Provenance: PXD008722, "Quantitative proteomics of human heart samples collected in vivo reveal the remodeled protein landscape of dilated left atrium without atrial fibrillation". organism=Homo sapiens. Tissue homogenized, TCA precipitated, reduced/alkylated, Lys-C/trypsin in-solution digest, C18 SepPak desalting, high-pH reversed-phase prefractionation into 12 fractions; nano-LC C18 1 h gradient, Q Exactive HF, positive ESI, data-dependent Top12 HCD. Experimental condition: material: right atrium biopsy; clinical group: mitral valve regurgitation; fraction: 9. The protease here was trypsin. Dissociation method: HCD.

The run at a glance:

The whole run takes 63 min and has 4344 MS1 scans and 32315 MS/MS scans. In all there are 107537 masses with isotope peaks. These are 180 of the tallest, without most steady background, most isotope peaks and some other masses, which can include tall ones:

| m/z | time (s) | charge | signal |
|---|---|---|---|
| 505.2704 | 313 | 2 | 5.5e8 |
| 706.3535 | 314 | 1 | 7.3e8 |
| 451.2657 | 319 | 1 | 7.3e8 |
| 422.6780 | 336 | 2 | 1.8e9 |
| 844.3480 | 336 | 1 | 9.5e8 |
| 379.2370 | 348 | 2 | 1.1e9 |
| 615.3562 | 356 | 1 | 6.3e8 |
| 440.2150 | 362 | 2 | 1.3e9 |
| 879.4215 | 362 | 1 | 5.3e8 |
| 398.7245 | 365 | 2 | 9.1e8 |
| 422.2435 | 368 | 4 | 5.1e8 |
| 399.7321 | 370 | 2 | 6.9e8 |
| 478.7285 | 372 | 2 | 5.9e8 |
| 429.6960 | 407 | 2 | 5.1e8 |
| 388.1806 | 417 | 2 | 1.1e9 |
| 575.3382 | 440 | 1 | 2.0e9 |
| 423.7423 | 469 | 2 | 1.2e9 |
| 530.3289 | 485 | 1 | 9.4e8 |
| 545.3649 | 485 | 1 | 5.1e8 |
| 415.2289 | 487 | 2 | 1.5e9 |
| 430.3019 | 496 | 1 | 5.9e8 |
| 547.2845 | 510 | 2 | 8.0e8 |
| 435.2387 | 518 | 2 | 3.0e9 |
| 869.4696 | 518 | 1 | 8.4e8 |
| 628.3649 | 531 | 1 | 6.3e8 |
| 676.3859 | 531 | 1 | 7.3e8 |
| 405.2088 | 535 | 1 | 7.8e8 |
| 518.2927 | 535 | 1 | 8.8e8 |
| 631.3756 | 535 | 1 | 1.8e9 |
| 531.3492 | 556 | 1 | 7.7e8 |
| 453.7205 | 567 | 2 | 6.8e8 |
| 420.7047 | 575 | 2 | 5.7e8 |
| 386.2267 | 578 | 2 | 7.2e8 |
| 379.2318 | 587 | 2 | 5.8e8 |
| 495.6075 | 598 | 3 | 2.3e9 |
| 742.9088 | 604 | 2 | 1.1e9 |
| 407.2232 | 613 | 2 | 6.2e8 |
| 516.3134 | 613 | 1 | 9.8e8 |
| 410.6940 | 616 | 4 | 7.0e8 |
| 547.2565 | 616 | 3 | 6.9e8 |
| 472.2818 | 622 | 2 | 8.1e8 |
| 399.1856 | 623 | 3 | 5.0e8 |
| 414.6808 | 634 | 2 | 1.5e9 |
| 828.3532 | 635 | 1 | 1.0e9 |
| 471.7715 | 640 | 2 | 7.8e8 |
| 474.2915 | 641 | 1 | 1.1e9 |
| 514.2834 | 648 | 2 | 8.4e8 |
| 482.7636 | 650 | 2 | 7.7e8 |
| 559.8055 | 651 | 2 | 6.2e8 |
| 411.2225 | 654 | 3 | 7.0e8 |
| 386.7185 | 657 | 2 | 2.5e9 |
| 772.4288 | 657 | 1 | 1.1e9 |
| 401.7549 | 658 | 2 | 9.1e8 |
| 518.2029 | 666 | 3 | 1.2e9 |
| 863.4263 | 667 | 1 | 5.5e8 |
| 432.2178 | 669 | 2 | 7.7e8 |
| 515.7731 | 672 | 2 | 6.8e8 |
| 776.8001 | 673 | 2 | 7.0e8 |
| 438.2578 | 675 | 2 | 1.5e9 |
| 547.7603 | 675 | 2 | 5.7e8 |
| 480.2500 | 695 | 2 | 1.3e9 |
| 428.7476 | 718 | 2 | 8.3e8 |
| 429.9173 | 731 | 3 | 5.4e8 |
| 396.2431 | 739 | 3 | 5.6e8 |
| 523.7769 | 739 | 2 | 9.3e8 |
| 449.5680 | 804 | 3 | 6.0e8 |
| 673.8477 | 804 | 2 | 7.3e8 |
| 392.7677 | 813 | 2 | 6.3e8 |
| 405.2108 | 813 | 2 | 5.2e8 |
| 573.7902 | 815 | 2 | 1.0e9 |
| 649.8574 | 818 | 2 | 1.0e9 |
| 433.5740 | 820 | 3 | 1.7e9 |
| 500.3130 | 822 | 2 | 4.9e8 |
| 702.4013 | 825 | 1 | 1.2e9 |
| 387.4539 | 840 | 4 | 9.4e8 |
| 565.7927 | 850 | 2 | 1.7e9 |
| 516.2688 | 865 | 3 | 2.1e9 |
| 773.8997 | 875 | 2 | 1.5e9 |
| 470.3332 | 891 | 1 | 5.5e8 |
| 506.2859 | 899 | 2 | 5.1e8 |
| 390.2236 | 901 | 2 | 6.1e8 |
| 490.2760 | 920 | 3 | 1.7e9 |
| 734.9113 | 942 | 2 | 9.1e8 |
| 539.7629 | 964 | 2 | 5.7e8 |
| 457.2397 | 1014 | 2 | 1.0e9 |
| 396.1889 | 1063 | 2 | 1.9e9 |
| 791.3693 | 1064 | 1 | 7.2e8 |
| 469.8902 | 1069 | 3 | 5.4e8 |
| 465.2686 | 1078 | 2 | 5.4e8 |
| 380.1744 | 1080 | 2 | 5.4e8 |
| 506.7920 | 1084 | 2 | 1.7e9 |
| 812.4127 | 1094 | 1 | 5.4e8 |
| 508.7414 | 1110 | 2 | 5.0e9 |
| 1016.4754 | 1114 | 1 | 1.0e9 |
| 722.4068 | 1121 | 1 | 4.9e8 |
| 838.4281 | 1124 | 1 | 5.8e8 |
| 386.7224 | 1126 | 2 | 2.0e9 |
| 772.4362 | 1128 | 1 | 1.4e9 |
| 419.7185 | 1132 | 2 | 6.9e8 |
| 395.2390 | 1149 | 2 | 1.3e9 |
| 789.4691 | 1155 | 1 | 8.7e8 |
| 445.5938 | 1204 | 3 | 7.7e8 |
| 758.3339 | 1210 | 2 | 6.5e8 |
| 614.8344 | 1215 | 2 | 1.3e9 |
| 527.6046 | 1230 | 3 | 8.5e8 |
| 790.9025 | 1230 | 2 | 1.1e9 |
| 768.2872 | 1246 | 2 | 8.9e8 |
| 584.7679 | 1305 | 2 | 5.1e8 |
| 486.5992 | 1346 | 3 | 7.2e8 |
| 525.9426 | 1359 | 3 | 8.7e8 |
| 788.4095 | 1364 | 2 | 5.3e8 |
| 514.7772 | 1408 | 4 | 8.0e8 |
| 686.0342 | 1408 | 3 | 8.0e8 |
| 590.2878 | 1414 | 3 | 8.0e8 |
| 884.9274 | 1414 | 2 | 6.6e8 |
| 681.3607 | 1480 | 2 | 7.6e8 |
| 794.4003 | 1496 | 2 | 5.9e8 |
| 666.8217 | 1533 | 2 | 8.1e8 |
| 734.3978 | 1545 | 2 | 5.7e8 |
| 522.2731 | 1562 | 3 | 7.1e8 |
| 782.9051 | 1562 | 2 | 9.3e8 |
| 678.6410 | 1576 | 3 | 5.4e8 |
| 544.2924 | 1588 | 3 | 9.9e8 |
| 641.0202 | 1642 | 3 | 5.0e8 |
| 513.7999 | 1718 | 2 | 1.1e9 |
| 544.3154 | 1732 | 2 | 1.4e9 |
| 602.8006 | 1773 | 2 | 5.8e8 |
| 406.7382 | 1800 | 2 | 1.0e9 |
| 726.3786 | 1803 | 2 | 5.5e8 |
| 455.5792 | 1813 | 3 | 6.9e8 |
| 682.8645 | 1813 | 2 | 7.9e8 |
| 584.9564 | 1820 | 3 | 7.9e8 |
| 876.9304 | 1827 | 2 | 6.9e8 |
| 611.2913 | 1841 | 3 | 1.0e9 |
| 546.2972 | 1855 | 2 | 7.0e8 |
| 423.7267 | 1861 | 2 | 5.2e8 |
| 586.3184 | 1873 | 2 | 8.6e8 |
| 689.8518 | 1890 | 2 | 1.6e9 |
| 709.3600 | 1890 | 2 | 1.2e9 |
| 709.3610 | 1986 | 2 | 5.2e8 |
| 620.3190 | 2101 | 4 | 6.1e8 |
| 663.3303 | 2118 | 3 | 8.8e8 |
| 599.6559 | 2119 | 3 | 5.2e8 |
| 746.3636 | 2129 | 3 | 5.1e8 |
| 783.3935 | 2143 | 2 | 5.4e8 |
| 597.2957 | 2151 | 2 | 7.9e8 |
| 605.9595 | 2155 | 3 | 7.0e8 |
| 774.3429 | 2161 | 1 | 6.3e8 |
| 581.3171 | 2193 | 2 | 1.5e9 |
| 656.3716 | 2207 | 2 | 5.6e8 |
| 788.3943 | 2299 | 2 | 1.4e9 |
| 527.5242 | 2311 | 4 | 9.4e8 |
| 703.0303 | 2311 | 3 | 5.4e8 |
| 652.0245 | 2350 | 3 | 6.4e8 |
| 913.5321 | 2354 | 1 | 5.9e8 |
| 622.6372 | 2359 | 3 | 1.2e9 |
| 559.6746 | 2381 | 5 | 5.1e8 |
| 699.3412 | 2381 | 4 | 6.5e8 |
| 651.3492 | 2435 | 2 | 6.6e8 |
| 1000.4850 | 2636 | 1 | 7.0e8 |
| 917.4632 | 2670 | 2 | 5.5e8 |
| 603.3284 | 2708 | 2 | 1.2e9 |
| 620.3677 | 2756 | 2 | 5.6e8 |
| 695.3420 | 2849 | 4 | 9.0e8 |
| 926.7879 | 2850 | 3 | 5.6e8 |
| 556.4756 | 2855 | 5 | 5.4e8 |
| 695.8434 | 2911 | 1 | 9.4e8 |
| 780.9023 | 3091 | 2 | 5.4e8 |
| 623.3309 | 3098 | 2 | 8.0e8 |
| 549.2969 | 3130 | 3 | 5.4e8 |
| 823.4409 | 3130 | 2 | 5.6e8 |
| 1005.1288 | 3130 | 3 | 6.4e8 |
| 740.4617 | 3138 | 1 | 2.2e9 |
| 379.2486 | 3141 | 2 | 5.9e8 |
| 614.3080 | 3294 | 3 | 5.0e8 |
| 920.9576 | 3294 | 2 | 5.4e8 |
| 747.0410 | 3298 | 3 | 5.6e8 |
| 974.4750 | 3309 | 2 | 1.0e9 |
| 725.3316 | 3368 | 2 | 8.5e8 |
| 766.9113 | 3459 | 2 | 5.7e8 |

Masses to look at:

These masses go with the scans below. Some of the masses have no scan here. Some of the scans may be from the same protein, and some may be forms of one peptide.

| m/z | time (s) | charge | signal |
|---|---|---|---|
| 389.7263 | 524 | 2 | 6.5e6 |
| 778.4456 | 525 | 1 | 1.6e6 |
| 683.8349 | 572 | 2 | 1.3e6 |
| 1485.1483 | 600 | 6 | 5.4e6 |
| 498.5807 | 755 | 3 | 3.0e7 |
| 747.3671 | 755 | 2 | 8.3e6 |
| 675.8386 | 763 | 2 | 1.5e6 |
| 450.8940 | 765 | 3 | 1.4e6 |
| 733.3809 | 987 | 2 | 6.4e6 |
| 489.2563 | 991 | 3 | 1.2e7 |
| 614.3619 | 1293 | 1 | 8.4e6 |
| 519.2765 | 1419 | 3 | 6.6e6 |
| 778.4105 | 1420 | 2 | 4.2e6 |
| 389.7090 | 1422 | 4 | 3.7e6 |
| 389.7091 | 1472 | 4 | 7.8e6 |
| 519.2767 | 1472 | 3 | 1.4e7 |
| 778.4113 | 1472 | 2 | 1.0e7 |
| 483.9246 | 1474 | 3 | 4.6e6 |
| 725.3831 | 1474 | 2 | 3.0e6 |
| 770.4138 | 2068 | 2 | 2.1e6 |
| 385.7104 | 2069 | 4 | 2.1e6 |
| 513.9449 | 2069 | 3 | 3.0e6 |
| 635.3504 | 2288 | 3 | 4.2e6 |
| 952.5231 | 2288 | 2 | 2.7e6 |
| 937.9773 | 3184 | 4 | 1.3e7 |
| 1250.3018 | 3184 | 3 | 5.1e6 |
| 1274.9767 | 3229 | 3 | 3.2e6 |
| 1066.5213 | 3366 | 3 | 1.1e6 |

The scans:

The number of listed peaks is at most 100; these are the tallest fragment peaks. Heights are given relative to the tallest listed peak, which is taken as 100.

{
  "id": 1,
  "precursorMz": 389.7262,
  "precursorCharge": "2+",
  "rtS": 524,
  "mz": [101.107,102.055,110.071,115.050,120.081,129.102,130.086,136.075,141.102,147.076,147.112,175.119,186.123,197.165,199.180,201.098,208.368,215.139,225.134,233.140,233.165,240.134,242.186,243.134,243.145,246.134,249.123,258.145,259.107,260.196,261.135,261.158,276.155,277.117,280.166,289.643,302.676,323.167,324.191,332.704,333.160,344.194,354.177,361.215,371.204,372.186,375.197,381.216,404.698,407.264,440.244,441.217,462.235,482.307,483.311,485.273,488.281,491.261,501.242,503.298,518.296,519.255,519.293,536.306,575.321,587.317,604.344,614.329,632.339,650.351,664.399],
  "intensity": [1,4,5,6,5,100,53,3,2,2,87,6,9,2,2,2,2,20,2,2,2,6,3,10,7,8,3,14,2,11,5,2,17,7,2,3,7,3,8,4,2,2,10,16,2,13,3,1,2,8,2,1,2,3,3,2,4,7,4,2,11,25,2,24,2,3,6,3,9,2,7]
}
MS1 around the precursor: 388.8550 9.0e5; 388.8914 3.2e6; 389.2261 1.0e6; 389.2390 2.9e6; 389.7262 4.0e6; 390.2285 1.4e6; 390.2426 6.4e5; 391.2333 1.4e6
Fragment annotation: 147.11 is y1 +K, 260.20 is y2 +L, 407.26 is y3 +F, 536.31 is y4 +E, 664.40 is y5 +K, 332.70 is y5++, 361.22 is y6++ +G, 115.05 is b2 +GG, 243.15 is b3 +K, 372.19 is b4 +E, 519.26 is b5 +F, 632.34 is b6 +L, 129.10 is y1-H2O, 130.09 is y1-NH3, 242.19 is y2-H2O, 518.30 is y4-H2O, 324.19 is y5-NH3++, 225.13 is b3-H2O, 354.18 is b4-H2O, 501.24 is b5-H2O, 614.33 is b6-H2O, 344.19 is a4, 491.26 is a5, 604.34 is a6, 381.22 is precursor-NH3++, 186.12 is internal GK, 233.17 is internal FL-CO, 240.13 is internal KE-H2O, 249.12 is internal EF-CO, 258.15 is internal KE, 259.11 is internal EF-H2O, 261.16 is internal FL, 277.12 is internal EF, 462.24 is internal GKEF, 101.11 is immonium K, 102.06 is immonium E, 120.08 is immonium F
First choice: GGKEFLK
Certainty: 99%

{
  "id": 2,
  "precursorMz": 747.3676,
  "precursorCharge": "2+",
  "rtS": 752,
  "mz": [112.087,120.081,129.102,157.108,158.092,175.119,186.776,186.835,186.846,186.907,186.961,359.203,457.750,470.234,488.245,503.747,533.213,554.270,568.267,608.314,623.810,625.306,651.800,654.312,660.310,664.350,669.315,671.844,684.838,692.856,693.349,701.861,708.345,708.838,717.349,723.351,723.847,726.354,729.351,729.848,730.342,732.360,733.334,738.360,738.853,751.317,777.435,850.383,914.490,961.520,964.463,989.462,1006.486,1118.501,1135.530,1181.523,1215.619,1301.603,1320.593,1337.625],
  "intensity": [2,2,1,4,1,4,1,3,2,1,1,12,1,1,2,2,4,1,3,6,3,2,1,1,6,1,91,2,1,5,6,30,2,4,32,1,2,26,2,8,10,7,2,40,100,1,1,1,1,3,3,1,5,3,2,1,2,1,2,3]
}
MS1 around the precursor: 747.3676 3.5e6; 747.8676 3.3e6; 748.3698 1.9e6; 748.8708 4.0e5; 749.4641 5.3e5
Fragment annotation: 175.12 is y1 +R, 359.20 is y3 +PS, 488.25 is y4 +E, 961.52 is y8, 1337.63 is y11 +C[Carbamidomethyl]SE, 669.32 is y11++, 533.21 is b4, 751.32 is b6 +AF, 850.38 is b7 +V, 1006.49 is b8 +R, 503.75 is b8++, 1135.53 is b9 +E, 568.27 is b9++, 660.31 is b11++ +PS, 157.11 is y1-H2O, 158.09 is y1-NH3, 470.23 is y4-H2O, 1320.59 is y11-NH3, 989.46 is b8-NH3, 1118.50 is b9-NH3, 1301.60 is b11-H2O, 651.80 is b11-NH3++, 738.36 is precursor-H2O++, 738.85 is precursor-NH3++, 112.09 is immonium R-NH3, 120.08 is immonium F
First choice: RC[Carbamidomethyl]SEAFVREPSR
Certainty: 99%

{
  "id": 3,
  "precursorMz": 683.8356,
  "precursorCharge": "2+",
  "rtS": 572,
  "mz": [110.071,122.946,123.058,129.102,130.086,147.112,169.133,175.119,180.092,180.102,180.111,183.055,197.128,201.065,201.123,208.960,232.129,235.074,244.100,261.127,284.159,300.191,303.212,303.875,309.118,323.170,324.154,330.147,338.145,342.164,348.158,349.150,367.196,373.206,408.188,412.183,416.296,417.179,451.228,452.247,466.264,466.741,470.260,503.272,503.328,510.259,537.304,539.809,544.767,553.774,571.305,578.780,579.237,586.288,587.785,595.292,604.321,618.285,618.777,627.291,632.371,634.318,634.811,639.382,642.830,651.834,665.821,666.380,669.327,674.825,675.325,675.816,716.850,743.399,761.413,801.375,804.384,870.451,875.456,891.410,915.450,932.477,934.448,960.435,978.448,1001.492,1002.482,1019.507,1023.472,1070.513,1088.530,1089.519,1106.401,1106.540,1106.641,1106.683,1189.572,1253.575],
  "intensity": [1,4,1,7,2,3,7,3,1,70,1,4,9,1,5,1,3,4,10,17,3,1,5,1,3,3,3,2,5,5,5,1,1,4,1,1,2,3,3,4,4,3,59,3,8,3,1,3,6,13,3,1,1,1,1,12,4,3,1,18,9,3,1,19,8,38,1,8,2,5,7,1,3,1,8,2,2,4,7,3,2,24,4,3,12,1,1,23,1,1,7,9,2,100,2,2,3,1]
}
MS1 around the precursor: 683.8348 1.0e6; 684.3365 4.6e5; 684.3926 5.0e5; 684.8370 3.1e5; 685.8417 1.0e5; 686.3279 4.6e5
Fragment annotation: 147.11 is y1 +K, 303.21 is y2 +R, 416.30 is y3 +L, 503.33 is y4 +S, 632.37 is y5 +E, 761.41 is y6 +E, 875.46 is y7 +N, 932.48 is y8 +G, 466.74 is y8++, 1019.51 is y9 +S, 510.26 is y9++, 1106.54 is y10 +S, 553.77 is y10++, 1253.58 is y11 +M[Oxidation], 627.29 is y11++, 261.13 is b2 +LM[Oxidation], 348.16 is b3 +S, 129.10 is y1-H2O, 130.09 is y1-NH3, 743.40 is y6-H2O, 915.45 is y8-NH3, 1001.49 is y9-H2O, 1002.48 is y9-NH3, 1088.53 is y10-H2O, 1089.52 is y10-NH3, 544.77 is y10-H2O++, 1189.57 is y11-CH4SO, 595.29 is y11-CH4SO++, 618.29 is y11-H2O++, 618.78 is y11-NH3++, 197.13 is b2-CH4SO, 284.16 is b3-CH4SO, 330.15 is b3-H2O, 417.18 is b4-H2O, 651.83 is precursor-CH4SO++, 674.83 is precursor-H2O++, 675.33 is precursor-NH3++, 201.12 is internal SL, 235.07 is internal M[Oxidation]S
First choice: LM[Oxidation]SSGNEESLRK
Certainty: 99%

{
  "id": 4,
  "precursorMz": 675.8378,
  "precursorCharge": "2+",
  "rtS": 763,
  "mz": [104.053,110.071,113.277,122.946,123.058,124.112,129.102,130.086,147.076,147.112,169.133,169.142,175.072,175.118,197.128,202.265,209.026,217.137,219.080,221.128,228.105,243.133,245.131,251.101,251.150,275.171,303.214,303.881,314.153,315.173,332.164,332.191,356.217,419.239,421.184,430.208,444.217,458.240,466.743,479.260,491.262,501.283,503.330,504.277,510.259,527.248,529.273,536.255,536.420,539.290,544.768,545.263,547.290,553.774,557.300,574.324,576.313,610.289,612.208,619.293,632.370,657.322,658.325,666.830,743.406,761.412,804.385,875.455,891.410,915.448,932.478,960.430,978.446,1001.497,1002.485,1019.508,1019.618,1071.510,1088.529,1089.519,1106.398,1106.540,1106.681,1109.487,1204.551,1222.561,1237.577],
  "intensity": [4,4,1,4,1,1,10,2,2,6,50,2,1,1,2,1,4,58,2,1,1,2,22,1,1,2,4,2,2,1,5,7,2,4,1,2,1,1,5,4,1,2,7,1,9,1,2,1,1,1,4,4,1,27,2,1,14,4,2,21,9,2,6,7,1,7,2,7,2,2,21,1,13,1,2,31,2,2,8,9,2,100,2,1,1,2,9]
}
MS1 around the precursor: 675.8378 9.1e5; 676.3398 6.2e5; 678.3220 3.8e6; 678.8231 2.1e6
Relative to scan 3, this peptide measures about 16.00 Da lighter. Recurring here: that scan's y6, y7, y8, y8++, y9, y9++, y10 and y10++. Shifted by that mass, divided by the ion's charge: that scan's b2 to 245.13, b3 to 332.16, y11 to 1237.58, y11++ to 619.29.
Fragment annotation: 147.11 is y1 +K, 303.21 is y2 +R, 503.33 is y4 +SL, 632.37 is y5 +E, 761.41 is y6 +E, 875.46 is y7 +N, 932.48 is y8 +G, 466.74 is y8++, 1019.51 is y9 +S, 510.26 is y9++, 1106.54 is y10 +S, 553.77 is y10++, 1237.58 is y11 +M, 619.29 is y11++, 245.13 is b2 +LM, 332.16 is b3 +S, 1204.55 is b11, 129.10 is y1-H2O, 130.09 is y1-NH3, 743.41 is y6-H2O, 915.45 is y8-NH3, 1001.50 is y9-H2O, 1002.49 is y9-NH3, 1088.53 is y10-H2O, 1089.52 is y10-NH3, 544.77 is y10-H2O++, 545.26 is y10-NH3++, 610.29 is y11-H2O++, 314.15 is b3-H2O, 217.14 is a2, 666.83 is precursor-H2O++, 147.08 is internal SS-CO, 175.07 is internal SS, 219.08 is internal MS, 104.05 is immonium M
First choice: LMSSGNEESLRK
Certainty: 99%

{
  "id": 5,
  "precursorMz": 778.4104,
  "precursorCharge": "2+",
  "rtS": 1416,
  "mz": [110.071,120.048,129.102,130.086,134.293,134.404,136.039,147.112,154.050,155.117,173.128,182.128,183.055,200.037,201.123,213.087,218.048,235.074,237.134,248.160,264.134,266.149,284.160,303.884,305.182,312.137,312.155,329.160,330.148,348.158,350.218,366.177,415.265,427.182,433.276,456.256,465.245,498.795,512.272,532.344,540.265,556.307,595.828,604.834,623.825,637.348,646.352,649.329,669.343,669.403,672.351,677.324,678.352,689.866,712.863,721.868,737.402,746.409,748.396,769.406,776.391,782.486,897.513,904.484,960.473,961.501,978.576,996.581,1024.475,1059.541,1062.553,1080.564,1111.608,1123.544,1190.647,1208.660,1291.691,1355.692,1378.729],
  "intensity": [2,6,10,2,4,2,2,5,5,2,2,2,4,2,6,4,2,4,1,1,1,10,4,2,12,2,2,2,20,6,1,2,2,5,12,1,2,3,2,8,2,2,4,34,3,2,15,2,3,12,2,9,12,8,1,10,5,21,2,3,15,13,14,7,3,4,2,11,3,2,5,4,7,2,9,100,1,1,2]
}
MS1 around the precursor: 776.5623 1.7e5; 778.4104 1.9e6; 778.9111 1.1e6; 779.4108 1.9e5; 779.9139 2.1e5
Fragment annotation: 147.11 is y1 +K, 248.16 is y2 +T, 305.18 is y3 +G, 433.28 is y4 +K, 532.34 is y5 +V, 669.40 is y6 +H, 782.49 is y7 +L, 897.51 is y8 +D, 996.58 is y9 +V, 498.80 is y9++, 1111.61 is y10 +D, 556.31 is y10++, 1208.66 is y11 +P, 604.83 is y11++, 1355.69 is y12 +M[Oxidation], 678.35 is y12++, 721.87 is y13++ +S, 201.12 is b2 +IS, 348.16 is b3 +M[Oxidation], 1024.48 is b9, 1123.54 is b10 +V, 129.10 is y1-H2O, 130.09 is y1-NH3, 415.27 is y4-H2O, 978.58 is y9-H2O, 1190.65 is y11-H2O, 595.83 is y11-H2O++, 1291.69 is y12-CH4SO, 646.35 is y12-CH4SO++, 669.34 is y12-H2O++, 1378.73 is y13-CH4SO, 689.87 is y13-CH4SO++, 712.86 is y13-H2O++, 284.16 is b3-CH4SO, 330.15 is b3-H2O, 960.47 is b9-CH4SO, 1059.54 is b10-CH4SO, 173.13 is a2, 746.41 is precursor-CH4SO++, 769.41 is precursor-H2O++, 213.09 is internal PD, 235.07 is internal SM[Oxidation], 237.13 is internal HV, 312.16 is internal PDV, 350.22 is internal LHV, 366.18 is internal DLH, 427.18 is internal PDVD, 465.25 is internal VDLH, 540.27 is internal PDVDL, 677.32 is internal PDVDLH, 110.07 is immonium H
First choice: ISM[Oxidation]PDVDLHVKGTK
Certainty: 99%

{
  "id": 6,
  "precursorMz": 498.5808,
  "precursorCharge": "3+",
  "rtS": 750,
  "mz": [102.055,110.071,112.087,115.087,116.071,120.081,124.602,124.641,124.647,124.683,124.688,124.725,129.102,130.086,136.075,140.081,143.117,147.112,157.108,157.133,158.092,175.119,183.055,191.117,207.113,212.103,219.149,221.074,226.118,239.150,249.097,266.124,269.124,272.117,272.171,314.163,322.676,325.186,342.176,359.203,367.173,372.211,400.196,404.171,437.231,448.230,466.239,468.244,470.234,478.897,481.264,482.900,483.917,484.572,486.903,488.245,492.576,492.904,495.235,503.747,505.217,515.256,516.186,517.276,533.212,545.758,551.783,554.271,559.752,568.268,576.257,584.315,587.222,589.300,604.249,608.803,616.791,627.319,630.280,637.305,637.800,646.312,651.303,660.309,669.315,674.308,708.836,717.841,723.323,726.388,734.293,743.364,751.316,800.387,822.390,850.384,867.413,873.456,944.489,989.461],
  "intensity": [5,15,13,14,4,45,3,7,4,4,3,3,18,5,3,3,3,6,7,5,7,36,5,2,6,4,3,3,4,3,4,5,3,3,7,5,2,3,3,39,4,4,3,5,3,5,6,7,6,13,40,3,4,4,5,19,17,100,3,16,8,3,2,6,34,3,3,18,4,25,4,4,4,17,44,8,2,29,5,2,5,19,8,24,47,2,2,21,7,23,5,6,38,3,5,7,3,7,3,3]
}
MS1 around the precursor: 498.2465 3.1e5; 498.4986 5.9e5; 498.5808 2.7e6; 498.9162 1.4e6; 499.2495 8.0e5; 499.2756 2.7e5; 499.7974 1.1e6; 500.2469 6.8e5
Same neutral mass as scan 2, in a different charge state and at about the same time. Shared peaks include that scan's b7, b8++, b9++, b11++, y1, y3, y4 and y11++.
Fragment annotation: 175.12 is y1 +R, 359.20 is y3 +PS, 488.25 is y4 +E, 322.68 is y5++ +R, 372.21 is y6++ +V, 481.26 is y8++ +AF, 589.30 is y10++ +SE, 669.32 is y11++ +C[Carbamidomethyl], 404.17 is b3 +RC[Carbamidomethyl]S, 533.21 is b4 +E, 604.25 is b5 +A, 751.32 is b6 +F, 850.38 is b7 +V, 503.75 is b8++ +R, 568.27 is b9++ +E, 616.79 is b10++ +P, 660.31 is b11++ +S, 157.11 is y1-H2O, 158.09 is y1-NH3, 342.18 is y3-NH3, 470.23 is y4-H2O, 627.32 is y5-NH3, 314.16 is y5-NH3++, 726.39 is y6-NH3, 873.46 is y7-NH3, 437.23 is y7-NH3++, 944.49 is y8-NH3, 516.19 is b4-NH3, 587.22 is b5-NH3, 734.29 is b6-NH3, 989.46 is b8-NH3, 495.24 is b8-NH3++, 559.75 is b9-NH3++, 651.30 is b11-H2O++, 505.22 is a4, 576.26 is a5, 723.32 is a6, 822.39 is a7, 492.58 is precursor-H2O+++, 492.90 is precursor-NH3+++, 102.06 is immonium E, 112.09 is immonium R-NH3, 120.08 is immonium F
First choice: RC[Carbamidomethyl]SEAFVREPSR
Certainty: 99%

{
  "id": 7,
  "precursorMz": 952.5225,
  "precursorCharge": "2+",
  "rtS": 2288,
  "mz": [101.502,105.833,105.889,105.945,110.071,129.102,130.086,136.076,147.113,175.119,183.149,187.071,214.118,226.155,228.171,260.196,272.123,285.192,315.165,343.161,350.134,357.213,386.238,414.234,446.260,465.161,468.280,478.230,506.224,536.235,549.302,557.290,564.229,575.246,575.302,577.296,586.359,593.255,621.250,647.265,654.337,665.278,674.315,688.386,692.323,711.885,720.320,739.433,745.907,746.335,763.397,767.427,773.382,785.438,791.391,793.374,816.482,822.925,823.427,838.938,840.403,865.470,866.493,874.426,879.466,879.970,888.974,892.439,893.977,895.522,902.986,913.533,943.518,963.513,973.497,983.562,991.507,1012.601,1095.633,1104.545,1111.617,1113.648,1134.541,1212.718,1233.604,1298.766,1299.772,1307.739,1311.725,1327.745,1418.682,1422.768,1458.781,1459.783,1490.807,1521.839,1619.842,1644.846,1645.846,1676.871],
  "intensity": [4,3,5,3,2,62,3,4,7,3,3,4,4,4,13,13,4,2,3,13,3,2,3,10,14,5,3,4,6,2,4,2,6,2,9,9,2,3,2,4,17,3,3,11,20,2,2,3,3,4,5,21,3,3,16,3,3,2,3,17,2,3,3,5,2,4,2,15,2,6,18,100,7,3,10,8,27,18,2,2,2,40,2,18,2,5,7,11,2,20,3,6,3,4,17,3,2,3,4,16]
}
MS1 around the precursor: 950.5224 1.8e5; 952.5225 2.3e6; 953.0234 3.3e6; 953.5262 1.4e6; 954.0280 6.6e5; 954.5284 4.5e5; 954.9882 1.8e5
Fragment annotation: 147.11 is y1 +K, 260.20 is y2 +L, 446.26 is y4 +GE, 575.30 is y5 +E, 688.39 is y6 +L, 816.48 is y7 +K, 913.53 is y8 +P, 1012.60 is y9 +V, 1113.65 is y10 +T, 1212.72 is y11 +V, 1327.75 is y12 +D, 1490.81 is y13 +Y, 745.91 is y13++, 1619.84 is y14 +E, 1676.87 is y15 +G, 838.94 is y15++, 902.99 is y16++ +K, 228.17 is b2 +VK, 285.19 is b3 +G, 414.23 is b4 +E, 577.30 is b5 +Y, 692.32 is b6 +D, 791.39 is b7 +V, 892.44 is b8 +T, 991.51 is b9 +V, 1458.78 is b13, 1644.85 is b15 +GE, 822.93 is b15++, 879.47 is b16++ +L, 129.10 is y1-H2O, 130.09 is y1-NH3, 557.29 is y5-H2O, 895.52 is y8-H2O, 1095.63 is y10-H2O, 893.98 is y16-H2O++, 674.32 is b6-H2O, 773.38 is b7-H2O, 874.43 is b8-H2O, 973.50 is b9-H2O, 1311.73 is b12-H2O, 386.24 is a4, 549.30 is a5, 763.40 is a7, 963.51 is a9, 943.52 is precursor-H2O++, 187.07 is internal GE, 226.16 is internal PK, 315.17 is internal KGE, 350.13 is internal GEY, 465.16 is internal GEYD, 468.28 is internal PKLE, 478.23 is internal KGEY, 136.08 is immonium Y, 823.43 is b15++ 13C, 879.97 is b16++ 13C, 1459.78 is b13 13C, 1645.85 is b15 13C
First choice: VKGEYDVTVPKLEGELK
Certainty: 99%

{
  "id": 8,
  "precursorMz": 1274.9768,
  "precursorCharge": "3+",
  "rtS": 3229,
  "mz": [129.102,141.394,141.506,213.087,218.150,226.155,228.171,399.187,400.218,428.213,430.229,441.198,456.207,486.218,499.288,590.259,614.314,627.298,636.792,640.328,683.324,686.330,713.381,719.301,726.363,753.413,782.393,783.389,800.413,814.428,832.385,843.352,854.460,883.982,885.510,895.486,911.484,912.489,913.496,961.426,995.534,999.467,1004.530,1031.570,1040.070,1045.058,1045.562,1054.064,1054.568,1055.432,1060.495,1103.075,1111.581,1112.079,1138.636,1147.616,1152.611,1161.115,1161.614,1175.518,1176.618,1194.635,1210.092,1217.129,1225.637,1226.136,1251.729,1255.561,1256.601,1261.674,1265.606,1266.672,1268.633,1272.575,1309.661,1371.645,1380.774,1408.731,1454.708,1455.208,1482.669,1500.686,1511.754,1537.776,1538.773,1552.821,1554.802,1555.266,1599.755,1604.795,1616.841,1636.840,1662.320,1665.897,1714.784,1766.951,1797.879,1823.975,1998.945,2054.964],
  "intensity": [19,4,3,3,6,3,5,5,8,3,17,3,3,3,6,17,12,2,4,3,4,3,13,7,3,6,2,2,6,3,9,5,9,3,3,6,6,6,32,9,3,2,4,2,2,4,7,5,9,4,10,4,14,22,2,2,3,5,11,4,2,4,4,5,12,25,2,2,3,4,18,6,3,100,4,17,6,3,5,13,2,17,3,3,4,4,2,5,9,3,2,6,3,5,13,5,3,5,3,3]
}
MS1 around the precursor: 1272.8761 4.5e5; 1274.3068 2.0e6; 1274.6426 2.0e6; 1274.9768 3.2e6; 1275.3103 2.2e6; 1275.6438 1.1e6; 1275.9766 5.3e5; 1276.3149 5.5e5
Fragment annotation: 218.15 is y2 +AK, 430.23 is y4 +PD, 590.26 is y5 +C[Carbamidomethyl], 719.30 is y6 +E, 832.39 is y7 +L, 961.43 is y8 +E, 1060.50 is y9 +V, 1175.52 is y10 +D, 1272.58 is y11 +P, 636.79 is y11++, 1371.65 is y12 +V, 686.33 is y12++, 1500.69 is y13 +E, 1599.76 is y14 +V, 1714.78 is y15 +D, 999.47 is y18++ +PSV, 2054.96 is y19 +G, 1454.71 is y27++, 228.17 is b2 +VK, 400.22 is b4 +GD, 499.29 is b5 +V, 614.31 is b6 +D, 713.38 is b7 +V, 800.41 is b8 +S, 913.50 is b9 +L, 1138.64 is b11 +PK, 1251.73 is b12 +L, 1380.77 is b13 +E, 1552.82 is b15 +GD, 1665.90 is b16 +L, 1766.95 is b17 +T, 883.98 is b17++, 1823.98 is b18 +G, 912.49 is b18++, 1004.53 is b20++ +PS, 1054.06 is b21++ +V, 1111.58 is b22++ +D, 1161.12 is b23++ +V, 1225.64 is b24++ +E, 129.10 is y1-H2O, 1255.56 is y11-NH3, 1482.67 is y13-H2O, 783.39 is b8-NH3, 895.49 is b9-H2O, 995.53 is b20-H2O++, 1045.06 is b21-H2O++, 1045.56 is b21-NH3++, 1103.08 is b22-NH3++, 1152.61 is b23-NH3++, 1217.13 is b24-NH3++, 1268.63 is precursor-NH3+++, 213.09 is internal PD, 226.16 is internal PK, 399.19 is internal PSVD, 441.20 is internal EVPD, 627.30 is internal PSVDVE, 640.33 is internal PKLEGD, 683.32 is internal PDVELE, 1054.57 is b21++ 13C, 1112.08 is b22++ 13C, 1161.61 is b23++ 13C, 1226.14 is b24++ 13C, 1455.21 is y27++ 13C
First choice: VKGDVDVSLPKLEGDLTGPSVDVEVPDVELEC[Carbamidomethyl]PDAK at M+2
Certainty: 98%

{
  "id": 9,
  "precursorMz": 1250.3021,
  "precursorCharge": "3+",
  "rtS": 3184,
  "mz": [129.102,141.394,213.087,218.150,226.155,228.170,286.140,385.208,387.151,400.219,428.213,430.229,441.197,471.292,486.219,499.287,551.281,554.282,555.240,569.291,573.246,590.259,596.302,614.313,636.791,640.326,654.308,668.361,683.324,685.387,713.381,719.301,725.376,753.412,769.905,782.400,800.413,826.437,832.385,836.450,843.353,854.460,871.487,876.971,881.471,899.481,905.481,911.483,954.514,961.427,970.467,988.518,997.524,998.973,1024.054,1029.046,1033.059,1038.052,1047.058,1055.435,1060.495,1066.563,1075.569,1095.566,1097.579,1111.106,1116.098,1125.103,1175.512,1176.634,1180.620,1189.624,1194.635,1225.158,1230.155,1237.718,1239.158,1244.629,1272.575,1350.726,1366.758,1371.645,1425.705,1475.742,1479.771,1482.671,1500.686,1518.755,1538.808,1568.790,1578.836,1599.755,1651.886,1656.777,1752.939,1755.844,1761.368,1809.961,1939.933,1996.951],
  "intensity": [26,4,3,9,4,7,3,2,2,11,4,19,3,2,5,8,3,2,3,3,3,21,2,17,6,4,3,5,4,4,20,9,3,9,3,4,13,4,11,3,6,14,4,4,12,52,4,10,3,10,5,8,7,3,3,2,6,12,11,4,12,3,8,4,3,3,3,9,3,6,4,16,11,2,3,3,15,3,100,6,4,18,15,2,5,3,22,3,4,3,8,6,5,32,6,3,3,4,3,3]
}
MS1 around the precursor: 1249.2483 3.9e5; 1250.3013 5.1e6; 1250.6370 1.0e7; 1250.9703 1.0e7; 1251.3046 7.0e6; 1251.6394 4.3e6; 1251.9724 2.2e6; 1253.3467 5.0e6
Fragment annotation: 218.15 is y2 +AK, 430.23 is y4 +PD, 590.26 is y5 +C[Carbamidomethyl], 719.30 is y6 +E, 832.39 is y7 +L, 961.43 is y8 +E, 1060.50 is y9 +V, 1175.51 is y10 +D, 1272.58 is y11 +P, 636.79 is y11++, 1371.65 is y12 +V, 1500.69 is y13 +E, 1599.76 is y14 +V, 1656.78 is y15 +G, 1755.84 is y16 +V, 1939.93 is y18 +PS, 970.47 is y18++, 1996.95 is y19 +G, 998.97 is y19++, 1425.71 is y27++, 1518.76 is y29++ +SV, 1761.37 is y34++, 228.17 is b2 +VK, 400.22 is b4 +GD, 499.29 is b5 +V, 614.31 is b6 +D, 713.38 is b7 +V, 800.41 is b8 +S, 899.48 is b9 +V, 1237.72 is b12 +PKL, 1366.76 is b13 +E, 1538.81 is b15 +GD, 769.91 is b15++, 1651.89 is b16 +L, 1752.94 is b17 +T, 876.97 is b17++, 1809.96 is b18 +G, 905.48 is b18++, 997.52 is b20++ +PS, 1047.06 is b21++ +V, 1075.57 is b22++ +G, 1125.10 is b23++ +V, 1189.62 is b24++ +E, 1239.16 is b25++ +V, 129.10 is y1-H2O, 1482.67 is y13-H2O, 596.30 is b6-H2O, 782.40 is b8-H2O, 881.47 is b9-H2O, 988.52 is b20-H2O++, 1038.05 is b21-H2O++, 1066.56 is b22-H2O++, 1116.10 is b23-H2O++, 1180.62 is b24-H2O++, 1230.16 is b25-H2O++, 471.29 is a5, 685.39 is a7, 871.49 is a9, 1244.63 is precursor-NH3+++, 213.09 is internal PD, 226.16 is internal PK, 286.14 is internal GDL, 385.21 is internal VGVE, 387.15 is internal GDVD, 441.20 is internal EVPD, 554.28 is internal PDVEL, 569.29 is internal PSVGVE, 640.33 is internal PKLEGD, 683.32 is internal PDVELE
First choice: VKGDVDVSVPKLEGDLTGPSVGVEVPDVELEC[Carbamidomethyl]PDAK
Certainty: 99%

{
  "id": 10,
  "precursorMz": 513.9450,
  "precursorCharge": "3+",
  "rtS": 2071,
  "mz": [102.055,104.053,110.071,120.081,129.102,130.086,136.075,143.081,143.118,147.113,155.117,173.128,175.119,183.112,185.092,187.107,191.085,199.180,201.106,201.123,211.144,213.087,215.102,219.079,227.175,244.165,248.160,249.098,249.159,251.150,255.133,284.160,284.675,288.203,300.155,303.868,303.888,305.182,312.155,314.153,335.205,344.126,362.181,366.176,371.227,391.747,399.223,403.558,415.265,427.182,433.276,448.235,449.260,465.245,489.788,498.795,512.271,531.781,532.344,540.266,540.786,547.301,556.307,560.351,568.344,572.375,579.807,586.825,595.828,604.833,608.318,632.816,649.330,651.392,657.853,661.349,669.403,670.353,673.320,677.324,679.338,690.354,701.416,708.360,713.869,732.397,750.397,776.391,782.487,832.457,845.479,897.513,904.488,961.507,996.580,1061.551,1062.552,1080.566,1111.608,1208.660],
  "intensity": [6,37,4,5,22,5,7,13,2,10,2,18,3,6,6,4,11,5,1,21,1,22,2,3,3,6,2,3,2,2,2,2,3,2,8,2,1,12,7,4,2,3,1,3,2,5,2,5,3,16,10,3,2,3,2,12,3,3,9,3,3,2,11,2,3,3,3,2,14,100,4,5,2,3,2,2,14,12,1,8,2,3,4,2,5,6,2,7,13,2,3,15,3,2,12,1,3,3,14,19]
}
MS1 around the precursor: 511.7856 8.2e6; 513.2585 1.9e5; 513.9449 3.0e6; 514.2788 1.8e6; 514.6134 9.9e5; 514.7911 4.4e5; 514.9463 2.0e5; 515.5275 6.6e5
Against scan 5, this peptide measures about 15.99 Da lighter. Shared peaks include scan 5's y7, y8, y9, y9++, y10, y10++, y11 and y11++. Shifted by that mass, divided by the ion's charge: that scan's y12++ to 670.35, y13++ to 713.87.
Fragment annotation: 147.11 is y1 +K, 248.16 is y2 +T, 305.18 is y3 +G, 433.28 is y4 +K, 532.34 is y5 +V, 669.40 is y6 +H, 335.21 is y6++, 782.49 is y7 +L, 391.75 is y7++, 897.51 is y8 +D, 449.26 is y8++, 996.58 is y9 +V, 498.80 is y9++, 1111.61 is y10 +D, 556.31 is y10++, 1208.66 is y11 +P, 604.83 is y11++, 403.56 is y11+++, 670.35 is y12++ +M, 713.87 is y13++ +S, 201.12 is b2 +IS, 129.10 is y1-H2O, 130.09 is y1-NH3, 415.27 is y4-H2O, 651.39 is y6-H2O, 489.79 is y9-H2O++, 547.30 is y10-H2O++, 595.83 is y11-H2O++, 661.35 is y12-H2O++, 183.11 is b2-H2O, 314.15 is b3-H2O, 173.13 is a2, 185.09 is internal PD-CO, 187.11 is internal DV-CO, 191.09 is internal SM-CO, 213.09 is internal PD, 215.10 is internal DV, 219.08 is internal SM, 251.15 is internal LH, 312.16 is internal PDV, 344.13 is internal MPD, 366.18 is internal DLH, 427.18 is internal PDVD, 465.25 is internal VDLH, 540.27 is internal PDVDL, 677.32 is internal PDVDLH, 104.05 is immonium M, 110.07 is immonium H
First choice: ISMPDVDLHVKGTK
Certainty: 99%

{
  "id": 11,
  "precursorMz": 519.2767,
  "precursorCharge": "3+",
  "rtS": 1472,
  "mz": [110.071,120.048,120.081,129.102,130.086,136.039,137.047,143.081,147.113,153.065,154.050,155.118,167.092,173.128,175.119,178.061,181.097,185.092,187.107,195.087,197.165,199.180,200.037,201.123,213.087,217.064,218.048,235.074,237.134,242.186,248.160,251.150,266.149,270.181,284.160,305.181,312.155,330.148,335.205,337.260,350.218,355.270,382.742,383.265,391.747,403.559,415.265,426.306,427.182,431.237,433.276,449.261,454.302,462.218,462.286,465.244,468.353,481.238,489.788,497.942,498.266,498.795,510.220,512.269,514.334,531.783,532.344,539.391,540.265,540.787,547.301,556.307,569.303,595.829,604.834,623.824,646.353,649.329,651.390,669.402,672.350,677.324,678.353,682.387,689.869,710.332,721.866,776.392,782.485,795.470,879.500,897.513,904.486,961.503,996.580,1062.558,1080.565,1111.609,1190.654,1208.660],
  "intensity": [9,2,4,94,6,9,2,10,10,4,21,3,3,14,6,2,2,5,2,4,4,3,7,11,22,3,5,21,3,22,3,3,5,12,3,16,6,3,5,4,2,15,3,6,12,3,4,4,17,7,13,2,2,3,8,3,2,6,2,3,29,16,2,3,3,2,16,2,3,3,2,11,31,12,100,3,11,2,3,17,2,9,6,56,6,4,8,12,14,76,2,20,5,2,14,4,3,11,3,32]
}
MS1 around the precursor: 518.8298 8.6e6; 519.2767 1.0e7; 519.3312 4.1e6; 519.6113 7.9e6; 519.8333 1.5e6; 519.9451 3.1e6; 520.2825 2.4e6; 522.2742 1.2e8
Same neutral mass as scan 5, in a different charge state. Recurring here: scan 5's y9, y9++, y10, y10++, y11, y11++, y12++ and y13++.
Fragment annotation: 147.11 is y1 +K, 248.16 is y2 +T, 305.18 is y3 +G, 433.28 is y4 +K, 532.34 is y5 +V, 669.40 is y6 +H, 335.21 is y6++, 782.49 is y7 +L, 391.75 is y7++, 897.51 is y8 +D, 449.26 is y8++, 996.58 is y9 +V, 498.80 is y9++, 1111.61 is y10 +D, 556.31 is y10++, 1208.66 is y11 +P, 604.83 is y11++, 403.56 is y11+++, 678.35 is y12++ +M[Oxidation], 721.87 is y13++ +S, 201.12 is b2 +IS, 129.10 is y1-H2O, 130.09 is y1-NH3, 415.27 is y4-H2O, 514.33 is y5-H2O, 651.39 is y6-H2O, 382.74 is y7-H2O++, 879.50 is y8-H2O, 489.79 is y9-H2O++, 547.30 is y10-H2O++, 1190.65 is y11-H2O, 595.83 is y11-H2O++, 646.35 is y12-CH4SO++, 689.87 is y13-CH4SO++, 284.16 is b3-CH4SO, 330.15 is b3-H2O, 710.33 is b7-CH4SO, 173.13 is a2, 497.94 is precursor-CH4SO+++, 312.16 is internal PDV, 350.22 is internal LHV, 427.18 is internal PDVD, 465.24 is internal VDLH, 540.27 is internal PDVDL, 677.32 is internal PDVDLH, 110.07 is immonium H
First choice: ISM[Oxidation]PDVDLHVKGTK
Certainty: 99%
Likely also present: IKIIAPPER (2+), giving 175.12 is y1, 242.19 is b2, 355.27 is b3, 468.35 is b4, 498.27 is y4, 539.39 is b5, 569.30 is y5, 682.39 is y6, 795.47 is y7

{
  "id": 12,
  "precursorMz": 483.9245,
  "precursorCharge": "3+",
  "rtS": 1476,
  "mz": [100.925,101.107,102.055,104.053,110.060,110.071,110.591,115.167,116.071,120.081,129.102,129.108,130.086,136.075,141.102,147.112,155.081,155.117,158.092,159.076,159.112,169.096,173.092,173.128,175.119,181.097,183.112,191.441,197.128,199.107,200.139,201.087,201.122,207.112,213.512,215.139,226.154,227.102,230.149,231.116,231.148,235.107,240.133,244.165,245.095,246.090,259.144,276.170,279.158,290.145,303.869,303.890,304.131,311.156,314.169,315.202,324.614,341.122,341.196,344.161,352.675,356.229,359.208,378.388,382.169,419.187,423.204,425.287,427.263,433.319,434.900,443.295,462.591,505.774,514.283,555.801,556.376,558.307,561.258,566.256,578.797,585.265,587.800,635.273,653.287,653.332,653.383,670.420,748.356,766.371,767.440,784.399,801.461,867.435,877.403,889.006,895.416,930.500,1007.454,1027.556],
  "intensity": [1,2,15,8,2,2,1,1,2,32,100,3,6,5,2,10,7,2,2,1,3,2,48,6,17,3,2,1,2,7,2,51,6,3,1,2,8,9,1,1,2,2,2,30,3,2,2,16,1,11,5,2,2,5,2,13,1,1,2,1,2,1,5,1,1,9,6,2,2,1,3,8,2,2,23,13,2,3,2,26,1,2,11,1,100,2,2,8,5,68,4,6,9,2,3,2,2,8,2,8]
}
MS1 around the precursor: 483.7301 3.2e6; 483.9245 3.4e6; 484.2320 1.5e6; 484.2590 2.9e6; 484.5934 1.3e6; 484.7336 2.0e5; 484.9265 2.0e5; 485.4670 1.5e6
Fragment annotation: 147.11 is y1 +K, 244.17 is y2 +P, 315.20 is y3 +A, 443.30 is y4 +K, 556.38 is y5 +I, 670.42 is y6 +N, 801.46 is y7 +M, 930.50 is y8 +E, 1027.56 is y9 +P, 514.28 is y9++, 587.80 is y10++ +M[Oxidation], 434.90 is y11+++ +K, 276.17 is b2 +FK, 423.20 is b3 +M[Oxidation], 1007.45 is b8, 129.10 is y1-H2O, 130.09 is y1-NH3, 226.15 is y2-H2O, 425.29 is y4-H2O, 505.77 is y9-NH3++, 555.80 is y10-CH4SO++, 578.80 is y10-H2O++, 259.14 is b2-NH3, 359.21 is b3-CH4SO, 462.59 is precursor-CH4SO+++, 356.23 is internal NIK, 427.26 is internal NIKA, 585.27 is internal PEMNI, 101.11 is immonium K, 102.06 is immonium E, 104.05 is immonium M, 120.08 is immonium F
First choice: FKM[Oxidation]PEMNIKAPK
Certainty: 99%

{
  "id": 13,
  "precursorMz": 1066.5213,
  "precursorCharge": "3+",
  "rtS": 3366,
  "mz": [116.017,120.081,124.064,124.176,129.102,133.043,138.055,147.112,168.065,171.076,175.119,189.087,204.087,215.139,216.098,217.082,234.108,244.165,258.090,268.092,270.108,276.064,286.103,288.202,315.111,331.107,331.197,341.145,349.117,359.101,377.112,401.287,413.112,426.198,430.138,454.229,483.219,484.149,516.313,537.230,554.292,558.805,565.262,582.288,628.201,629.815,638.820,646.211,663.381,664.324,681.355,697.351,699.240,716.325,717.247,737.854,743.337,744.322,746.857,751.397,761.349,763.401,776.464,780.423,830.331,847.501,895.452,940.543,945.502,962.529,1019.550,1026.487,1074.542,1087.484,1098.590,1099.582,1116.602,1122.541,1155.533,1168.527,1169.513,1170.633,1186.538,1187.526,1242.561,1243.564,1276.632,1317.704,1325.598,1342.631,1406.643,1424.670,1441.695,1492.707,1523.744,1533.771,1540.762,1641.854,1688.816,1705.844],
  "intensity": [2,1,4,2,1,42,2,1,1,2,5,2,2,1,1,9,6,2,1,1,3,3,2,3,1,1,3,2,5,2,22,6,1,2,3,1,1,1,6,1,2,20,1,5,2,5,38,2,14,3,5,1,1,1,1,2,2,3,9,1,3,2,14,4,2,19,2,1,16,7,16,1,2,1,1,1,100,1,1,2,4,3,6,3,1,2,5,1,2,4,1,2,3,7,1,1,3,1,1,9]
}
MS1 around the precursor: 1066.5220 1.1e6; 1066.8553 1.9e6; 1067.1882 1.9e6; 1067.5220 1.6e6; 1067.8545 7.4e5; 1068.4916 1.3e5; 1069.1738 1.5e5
Fragment annotation: 147.11 is y1 +K, 244.17 is y2 +P, 331.20 is y3 +S, 751.40 is y7, 895.45 is y9 +GS, 215.14 is b2 +TL, 940.54 is b8, 1170.63 is b10 +TE, 1317.70 is b11 +F, 1533.77 is b13 +SE, 129.10 is y1-H2O, 1424.67 is b25-H2O++, 120.08 is immonium F
First choice: TLLIDRDLTEFSELEYSEM[Oxidation]GSSFSVSPK at M+1
Certainty: 80%

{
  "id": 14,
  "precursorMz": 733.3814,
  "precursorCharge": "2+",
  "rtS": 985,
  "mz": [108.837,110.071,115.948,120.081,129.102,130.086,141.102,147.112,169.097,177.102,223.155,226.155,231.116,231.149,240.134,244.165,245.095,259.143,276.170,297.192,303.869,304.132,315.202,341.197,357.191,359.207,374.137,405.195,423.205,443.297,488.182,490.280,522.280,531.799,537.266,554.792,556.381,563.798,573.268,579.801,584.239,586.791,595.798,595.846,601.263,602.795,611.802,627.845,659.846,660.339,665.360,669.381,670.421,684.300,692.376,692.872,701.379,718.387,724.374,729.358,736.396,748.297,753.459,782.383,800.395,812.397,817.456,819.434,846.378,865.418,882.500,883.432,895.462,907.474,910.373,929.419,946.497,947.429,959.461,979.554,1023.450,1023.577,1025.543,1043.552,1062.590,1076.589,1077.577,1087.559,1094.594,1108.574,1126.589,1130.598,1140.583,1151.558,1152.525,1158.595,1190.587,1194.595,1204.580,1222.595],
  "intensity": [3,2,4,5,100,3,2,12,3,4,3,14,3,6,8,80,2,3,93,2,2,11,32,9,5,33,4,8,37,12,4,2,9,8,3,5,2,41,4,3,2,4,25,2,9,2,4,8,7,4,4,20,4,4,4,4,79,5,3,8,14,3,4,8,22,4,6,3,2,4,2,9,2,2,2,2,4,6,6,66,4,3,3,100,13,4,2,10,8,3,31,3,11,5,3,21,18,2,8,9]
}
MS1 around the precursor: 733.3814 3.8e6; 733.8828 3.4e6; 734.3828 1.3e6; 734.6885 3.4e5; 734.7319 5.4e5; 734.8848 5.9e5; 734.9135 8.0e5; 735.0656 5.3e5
Against scan 12, this peptide measures about 16.00 Da heavier. Recurring here: that scan's b2, b3, y1, y2, y3, y4, y5 and y6. Moved by the same mass, divided by the ion's charge: that scan's y7 to 817.46, y8 to 946.50, y9 to 1043.55, y9++ to 522.28, y10++ to 595.80.
Fragment annotation: 147.11 is y1 +K, 244.17 is y2 +P, 315.20 is y3 +A, 443.30 is y4 +K, 556.38 is y5 +I, 670.42 is y6 +N, 817.46 is y7 +M[Oxidation], 946.50 is y8 +E, 1043.55 is y9 +P, 522.28 is y9++, 1190.59 is y10 +M[Oxidation], 595.80 is y10++, 659.85 is y11++ +K, 276.17 is b2 +FK, 423.21 is b3 +M[Oxidation], 910.37 is b7, 1151.56 is b9 +IK, 1222.60 is b10 +A, 611.80 is b10++, 129.10 is y1-H2O, 130.09 is y1-NH3, 226.16 is y2-H2O, 297.19 is y3-H2O, 753.46 is y7-CH4SO, 882.50 is y8-CH4SO, 979.55 is y9-CH4SO, 1025.54 is y9-H2O, 490.28 is y9-CH4SO++, 1126.59 is y10-CH4SO, 563.80 is y10-CH4SO++, 586.79 is y10-H2O++, 627.85 is y11-CH4SO++, 259.14 is b2-NH3, 359.21 is b3-CH4SO, 405.20 is b3-H2O, 846.38 is b7-CH4SO, 959.46 is b8-CH4SO, 1087.56 is b9-CH4SO, 1158.60 is b10-CH4SO, 1204.58 is b10-H2O, 602.80 is b10-H2O++, 1194.60 is a10, 701.38 is precursor-CH4SO++, 724.37 is precursor-H2O++, 141.10 is internal AP-CO, 169.10 is internal AP, 245.10 is internal M[Oxidation]P, 374.14 is internal M[Oxidation]PE, 488.18 is internal PEM[Oxidation]N, 601.26 is internal PEM[Oxidation]NI, 729.36 is internal PEM[Oxidation]NIK, 120.08 is immonium F
First choice: FKM[Oxidation]PEM[Oxidation]NIKAPK
Certainty: 99%

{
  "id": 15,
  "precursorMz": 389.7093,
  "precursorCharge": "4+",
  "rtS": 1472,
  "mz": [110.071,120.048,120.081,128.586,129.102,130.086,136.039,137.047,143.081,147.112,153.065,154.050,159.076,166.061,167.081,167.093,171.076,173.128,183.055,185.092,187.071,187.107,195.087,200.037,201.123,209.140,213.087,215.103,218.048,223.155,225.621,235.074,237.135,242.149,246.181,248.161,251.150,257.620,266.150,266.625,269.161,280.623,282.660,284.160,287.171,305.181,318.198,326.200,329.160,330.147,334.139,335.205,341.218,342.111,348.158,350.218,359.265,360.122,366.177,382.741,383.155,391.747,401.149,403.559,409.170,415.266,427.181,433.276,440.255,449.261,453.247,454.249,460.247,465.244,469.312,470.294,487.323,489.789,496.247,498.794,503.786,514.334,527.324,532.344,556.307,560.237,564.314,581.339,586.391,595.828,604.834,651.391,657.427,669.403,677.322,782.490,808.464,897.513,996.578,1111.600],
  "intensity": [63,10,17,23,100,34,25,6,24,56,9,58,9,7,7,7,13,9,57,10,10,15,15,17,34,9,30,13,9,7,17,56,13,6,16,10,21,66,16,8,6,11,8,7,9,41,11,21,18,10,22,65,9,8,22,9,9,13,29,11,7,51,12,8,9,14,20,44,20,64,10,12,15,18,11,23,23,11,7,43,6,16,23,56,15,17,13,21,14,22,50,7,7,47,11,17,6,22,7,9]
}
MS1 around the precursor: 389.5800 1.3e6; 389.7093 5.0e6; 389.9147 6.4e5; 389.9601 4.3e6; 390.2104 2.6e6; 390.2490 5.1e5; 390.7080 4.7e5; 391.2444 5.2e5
Same neutral mass as scan 11, in a different charge state and at about the same time. Shared peaks include that scan's y8, y8++, y9, y9++, y10, y10++, y11++ and y11+++.
Fragment annotation: 147.11 is y1 +K, 248.16 is y2 +T, 305.18 is y3 +G, 433.28 is y4 +K, 532.34 is y5 +V, 669.40 is y6 +H, 335.21 is y6++, 782.49 is y7 +L, 391.75 is y7++, 897.51 is y8 +D, 449.26 is y8++, 996.58 is y9 +V, 498.79 is y9++, 1111.60 is y10 +D, 556.31 is y10++, 604.83 is y11++ +P, 403.56 is y11+++, 201.12 is b2 +IS, 348.16 is b3 +M[Oxidation], 560.24 is b5 +PD, 129.10 is y1-H2O, 130.09 is y1-NH3, 287.17 is y3-H2O, 415.27 is y4-H2O, 514.33 is y5-H2O, 651.39 is y6-H2O, 326.20 is y6-H2O++, 382.74 is y7-H2O++, 440.26 is y8-H2O++, 489.79 is y9-H2O++, 595.83 is y11-H2O++, 284.16 is b3-CH4SO, 330.15 is b3-H2O, 173.13 is a2, 159.08 is internal GT, 185.09 is internal PD-CO, 187.11 is internal DV-CO, 209.14 is internal HV-CO, 213.09 is internal PD, 215.10 is internal DV, 223.16 is internal LH-CO, 235.07 is internal SM[Oxidation], 237.14 is internal HV, 251.15 is internal LH, 350.22 is internal LHV, 360.12 is internal M[Oxidation]PD, 366.18 is internal DLH, 427.18 is internal PDVD, 465.24 is internal VDLH, 677.32 is internal PDVDLH, 110.07 is immonium H
First choice: ISM[Oxidation]PDVDLHVKGTK
Certainty: 99%

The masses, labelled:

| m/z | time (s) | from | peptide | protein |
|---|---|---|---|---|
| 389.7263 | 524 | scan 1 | GGKEFLK | CPT2 |
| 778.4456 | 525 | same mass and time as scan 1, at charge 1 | GGKEFLK | CPT2 |
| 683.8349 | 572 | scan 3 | LM[Oxidation]SSGNEESLRK | CPT2 |
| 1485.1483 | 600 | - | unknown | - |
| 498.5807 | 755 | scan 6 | RC[Carbamidomethyl]SEAFVREPSR | CPT2 |
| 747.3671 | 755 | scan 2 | RC[Carbamidomethyl]SEAFVREPSR | CPT2 |
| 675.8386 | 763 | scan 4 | LMSSGNEESLRK | CPT2 |
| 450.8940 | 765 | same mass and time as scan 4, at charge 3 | LMSSGNEESLRK | CPT2 |
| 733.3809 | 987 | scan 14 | FKM[Oxidation]PEM[Oxidation]NIKAPK | AHNAK |
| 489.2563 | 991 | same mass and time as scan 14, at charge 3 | FKM[Oxidation]PEM[Oxidation]NIKAPK | AHNAK |
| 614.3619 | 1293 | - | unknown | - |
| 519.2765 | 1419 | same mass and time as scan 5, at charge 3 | ISM[Oxidation]PDVDLHVKGTK | AHNAK |
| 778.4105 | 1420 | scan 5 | ISM[Oxidation]PDVDLHVKGTK | AHNAK |
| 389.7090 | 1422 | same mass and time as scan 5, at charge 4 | ISM[Oxidation]PDVDLHVKGTK | AHNAK |
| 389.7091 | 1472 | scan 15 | ISM[Oxidation]PDVDLHVKGTK | AHNAK |
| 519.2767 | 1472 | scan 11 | ISM[Oxidation]PDVDLHVKGTK | AHNAK |
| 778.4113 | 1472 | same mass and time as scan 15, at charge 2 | ISM[Oxidation]PDVDLHVKGTK | AHNAK |
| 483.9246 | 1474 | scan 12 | FKM[Oxidation]PEMNIKAPK | AHNAK |
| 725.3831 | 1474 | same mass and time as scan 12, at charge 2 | FKM[Oxidation]PEMNIKAPK | AHNAK |
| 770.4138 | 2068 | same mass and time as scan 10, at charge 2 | ISMPDVDLHVKGTK | AHNAK |
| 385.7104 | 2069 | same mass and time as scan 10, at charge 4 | ISMPDVDLHVKGTK | AHNAK |
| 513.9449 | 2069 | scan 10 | ISMPDVDLHVKGTK | AHNAK |
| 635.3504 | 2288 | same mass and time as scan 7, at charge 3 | VKGEYDVTVPKLEGELK | AHNAK |
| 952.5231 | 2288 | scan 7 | VKGEYDVTVPKLEGELK | AHNAK |
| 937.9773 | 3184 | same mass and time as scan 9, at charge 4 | VKGDVDVSVPKLEGDLTGPSVGVEVPDVELEC[Carbamidomethyl]PDAK | AHNAK |
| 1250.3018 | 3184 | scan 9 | VKGDVDVSVPKLEGDLTGPSVGVEVPDVELEC[Carbamidomethyl]PDAK | AHNAK |
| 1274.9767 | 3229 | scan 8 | VKGDVDVSLPKLEGDLTGPSVDVEVPDVELEC[Carbamidomethyl]PDAK at M+2 | AHNAK |
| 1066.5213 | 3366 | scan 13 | TLLIDRDLTEFSELEYSEM[Oxidation]GSSFSVSPK at M+1 (uncertain) | RTN4, if the peptide is right |

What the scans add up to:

- Scans 1, 2, 3, 4 and 6: 3 peptides of Carnitine O-palmitoyltransferase 2, mitochondrial (CPT2, P23786). These scans cover residues 306-317, 451-457 and 511-522 of its 658 residues.
- Scans 5, 7, 8, 9, 10, 11, 12, 14 and 15: 5 peptides of Neuroblast differentiation-associated protein AHNAK (AHNAK, Q09666). These scans cover residues 697-727, 934-945, 1936-1971 and 2131-2166 of its 5890 residues.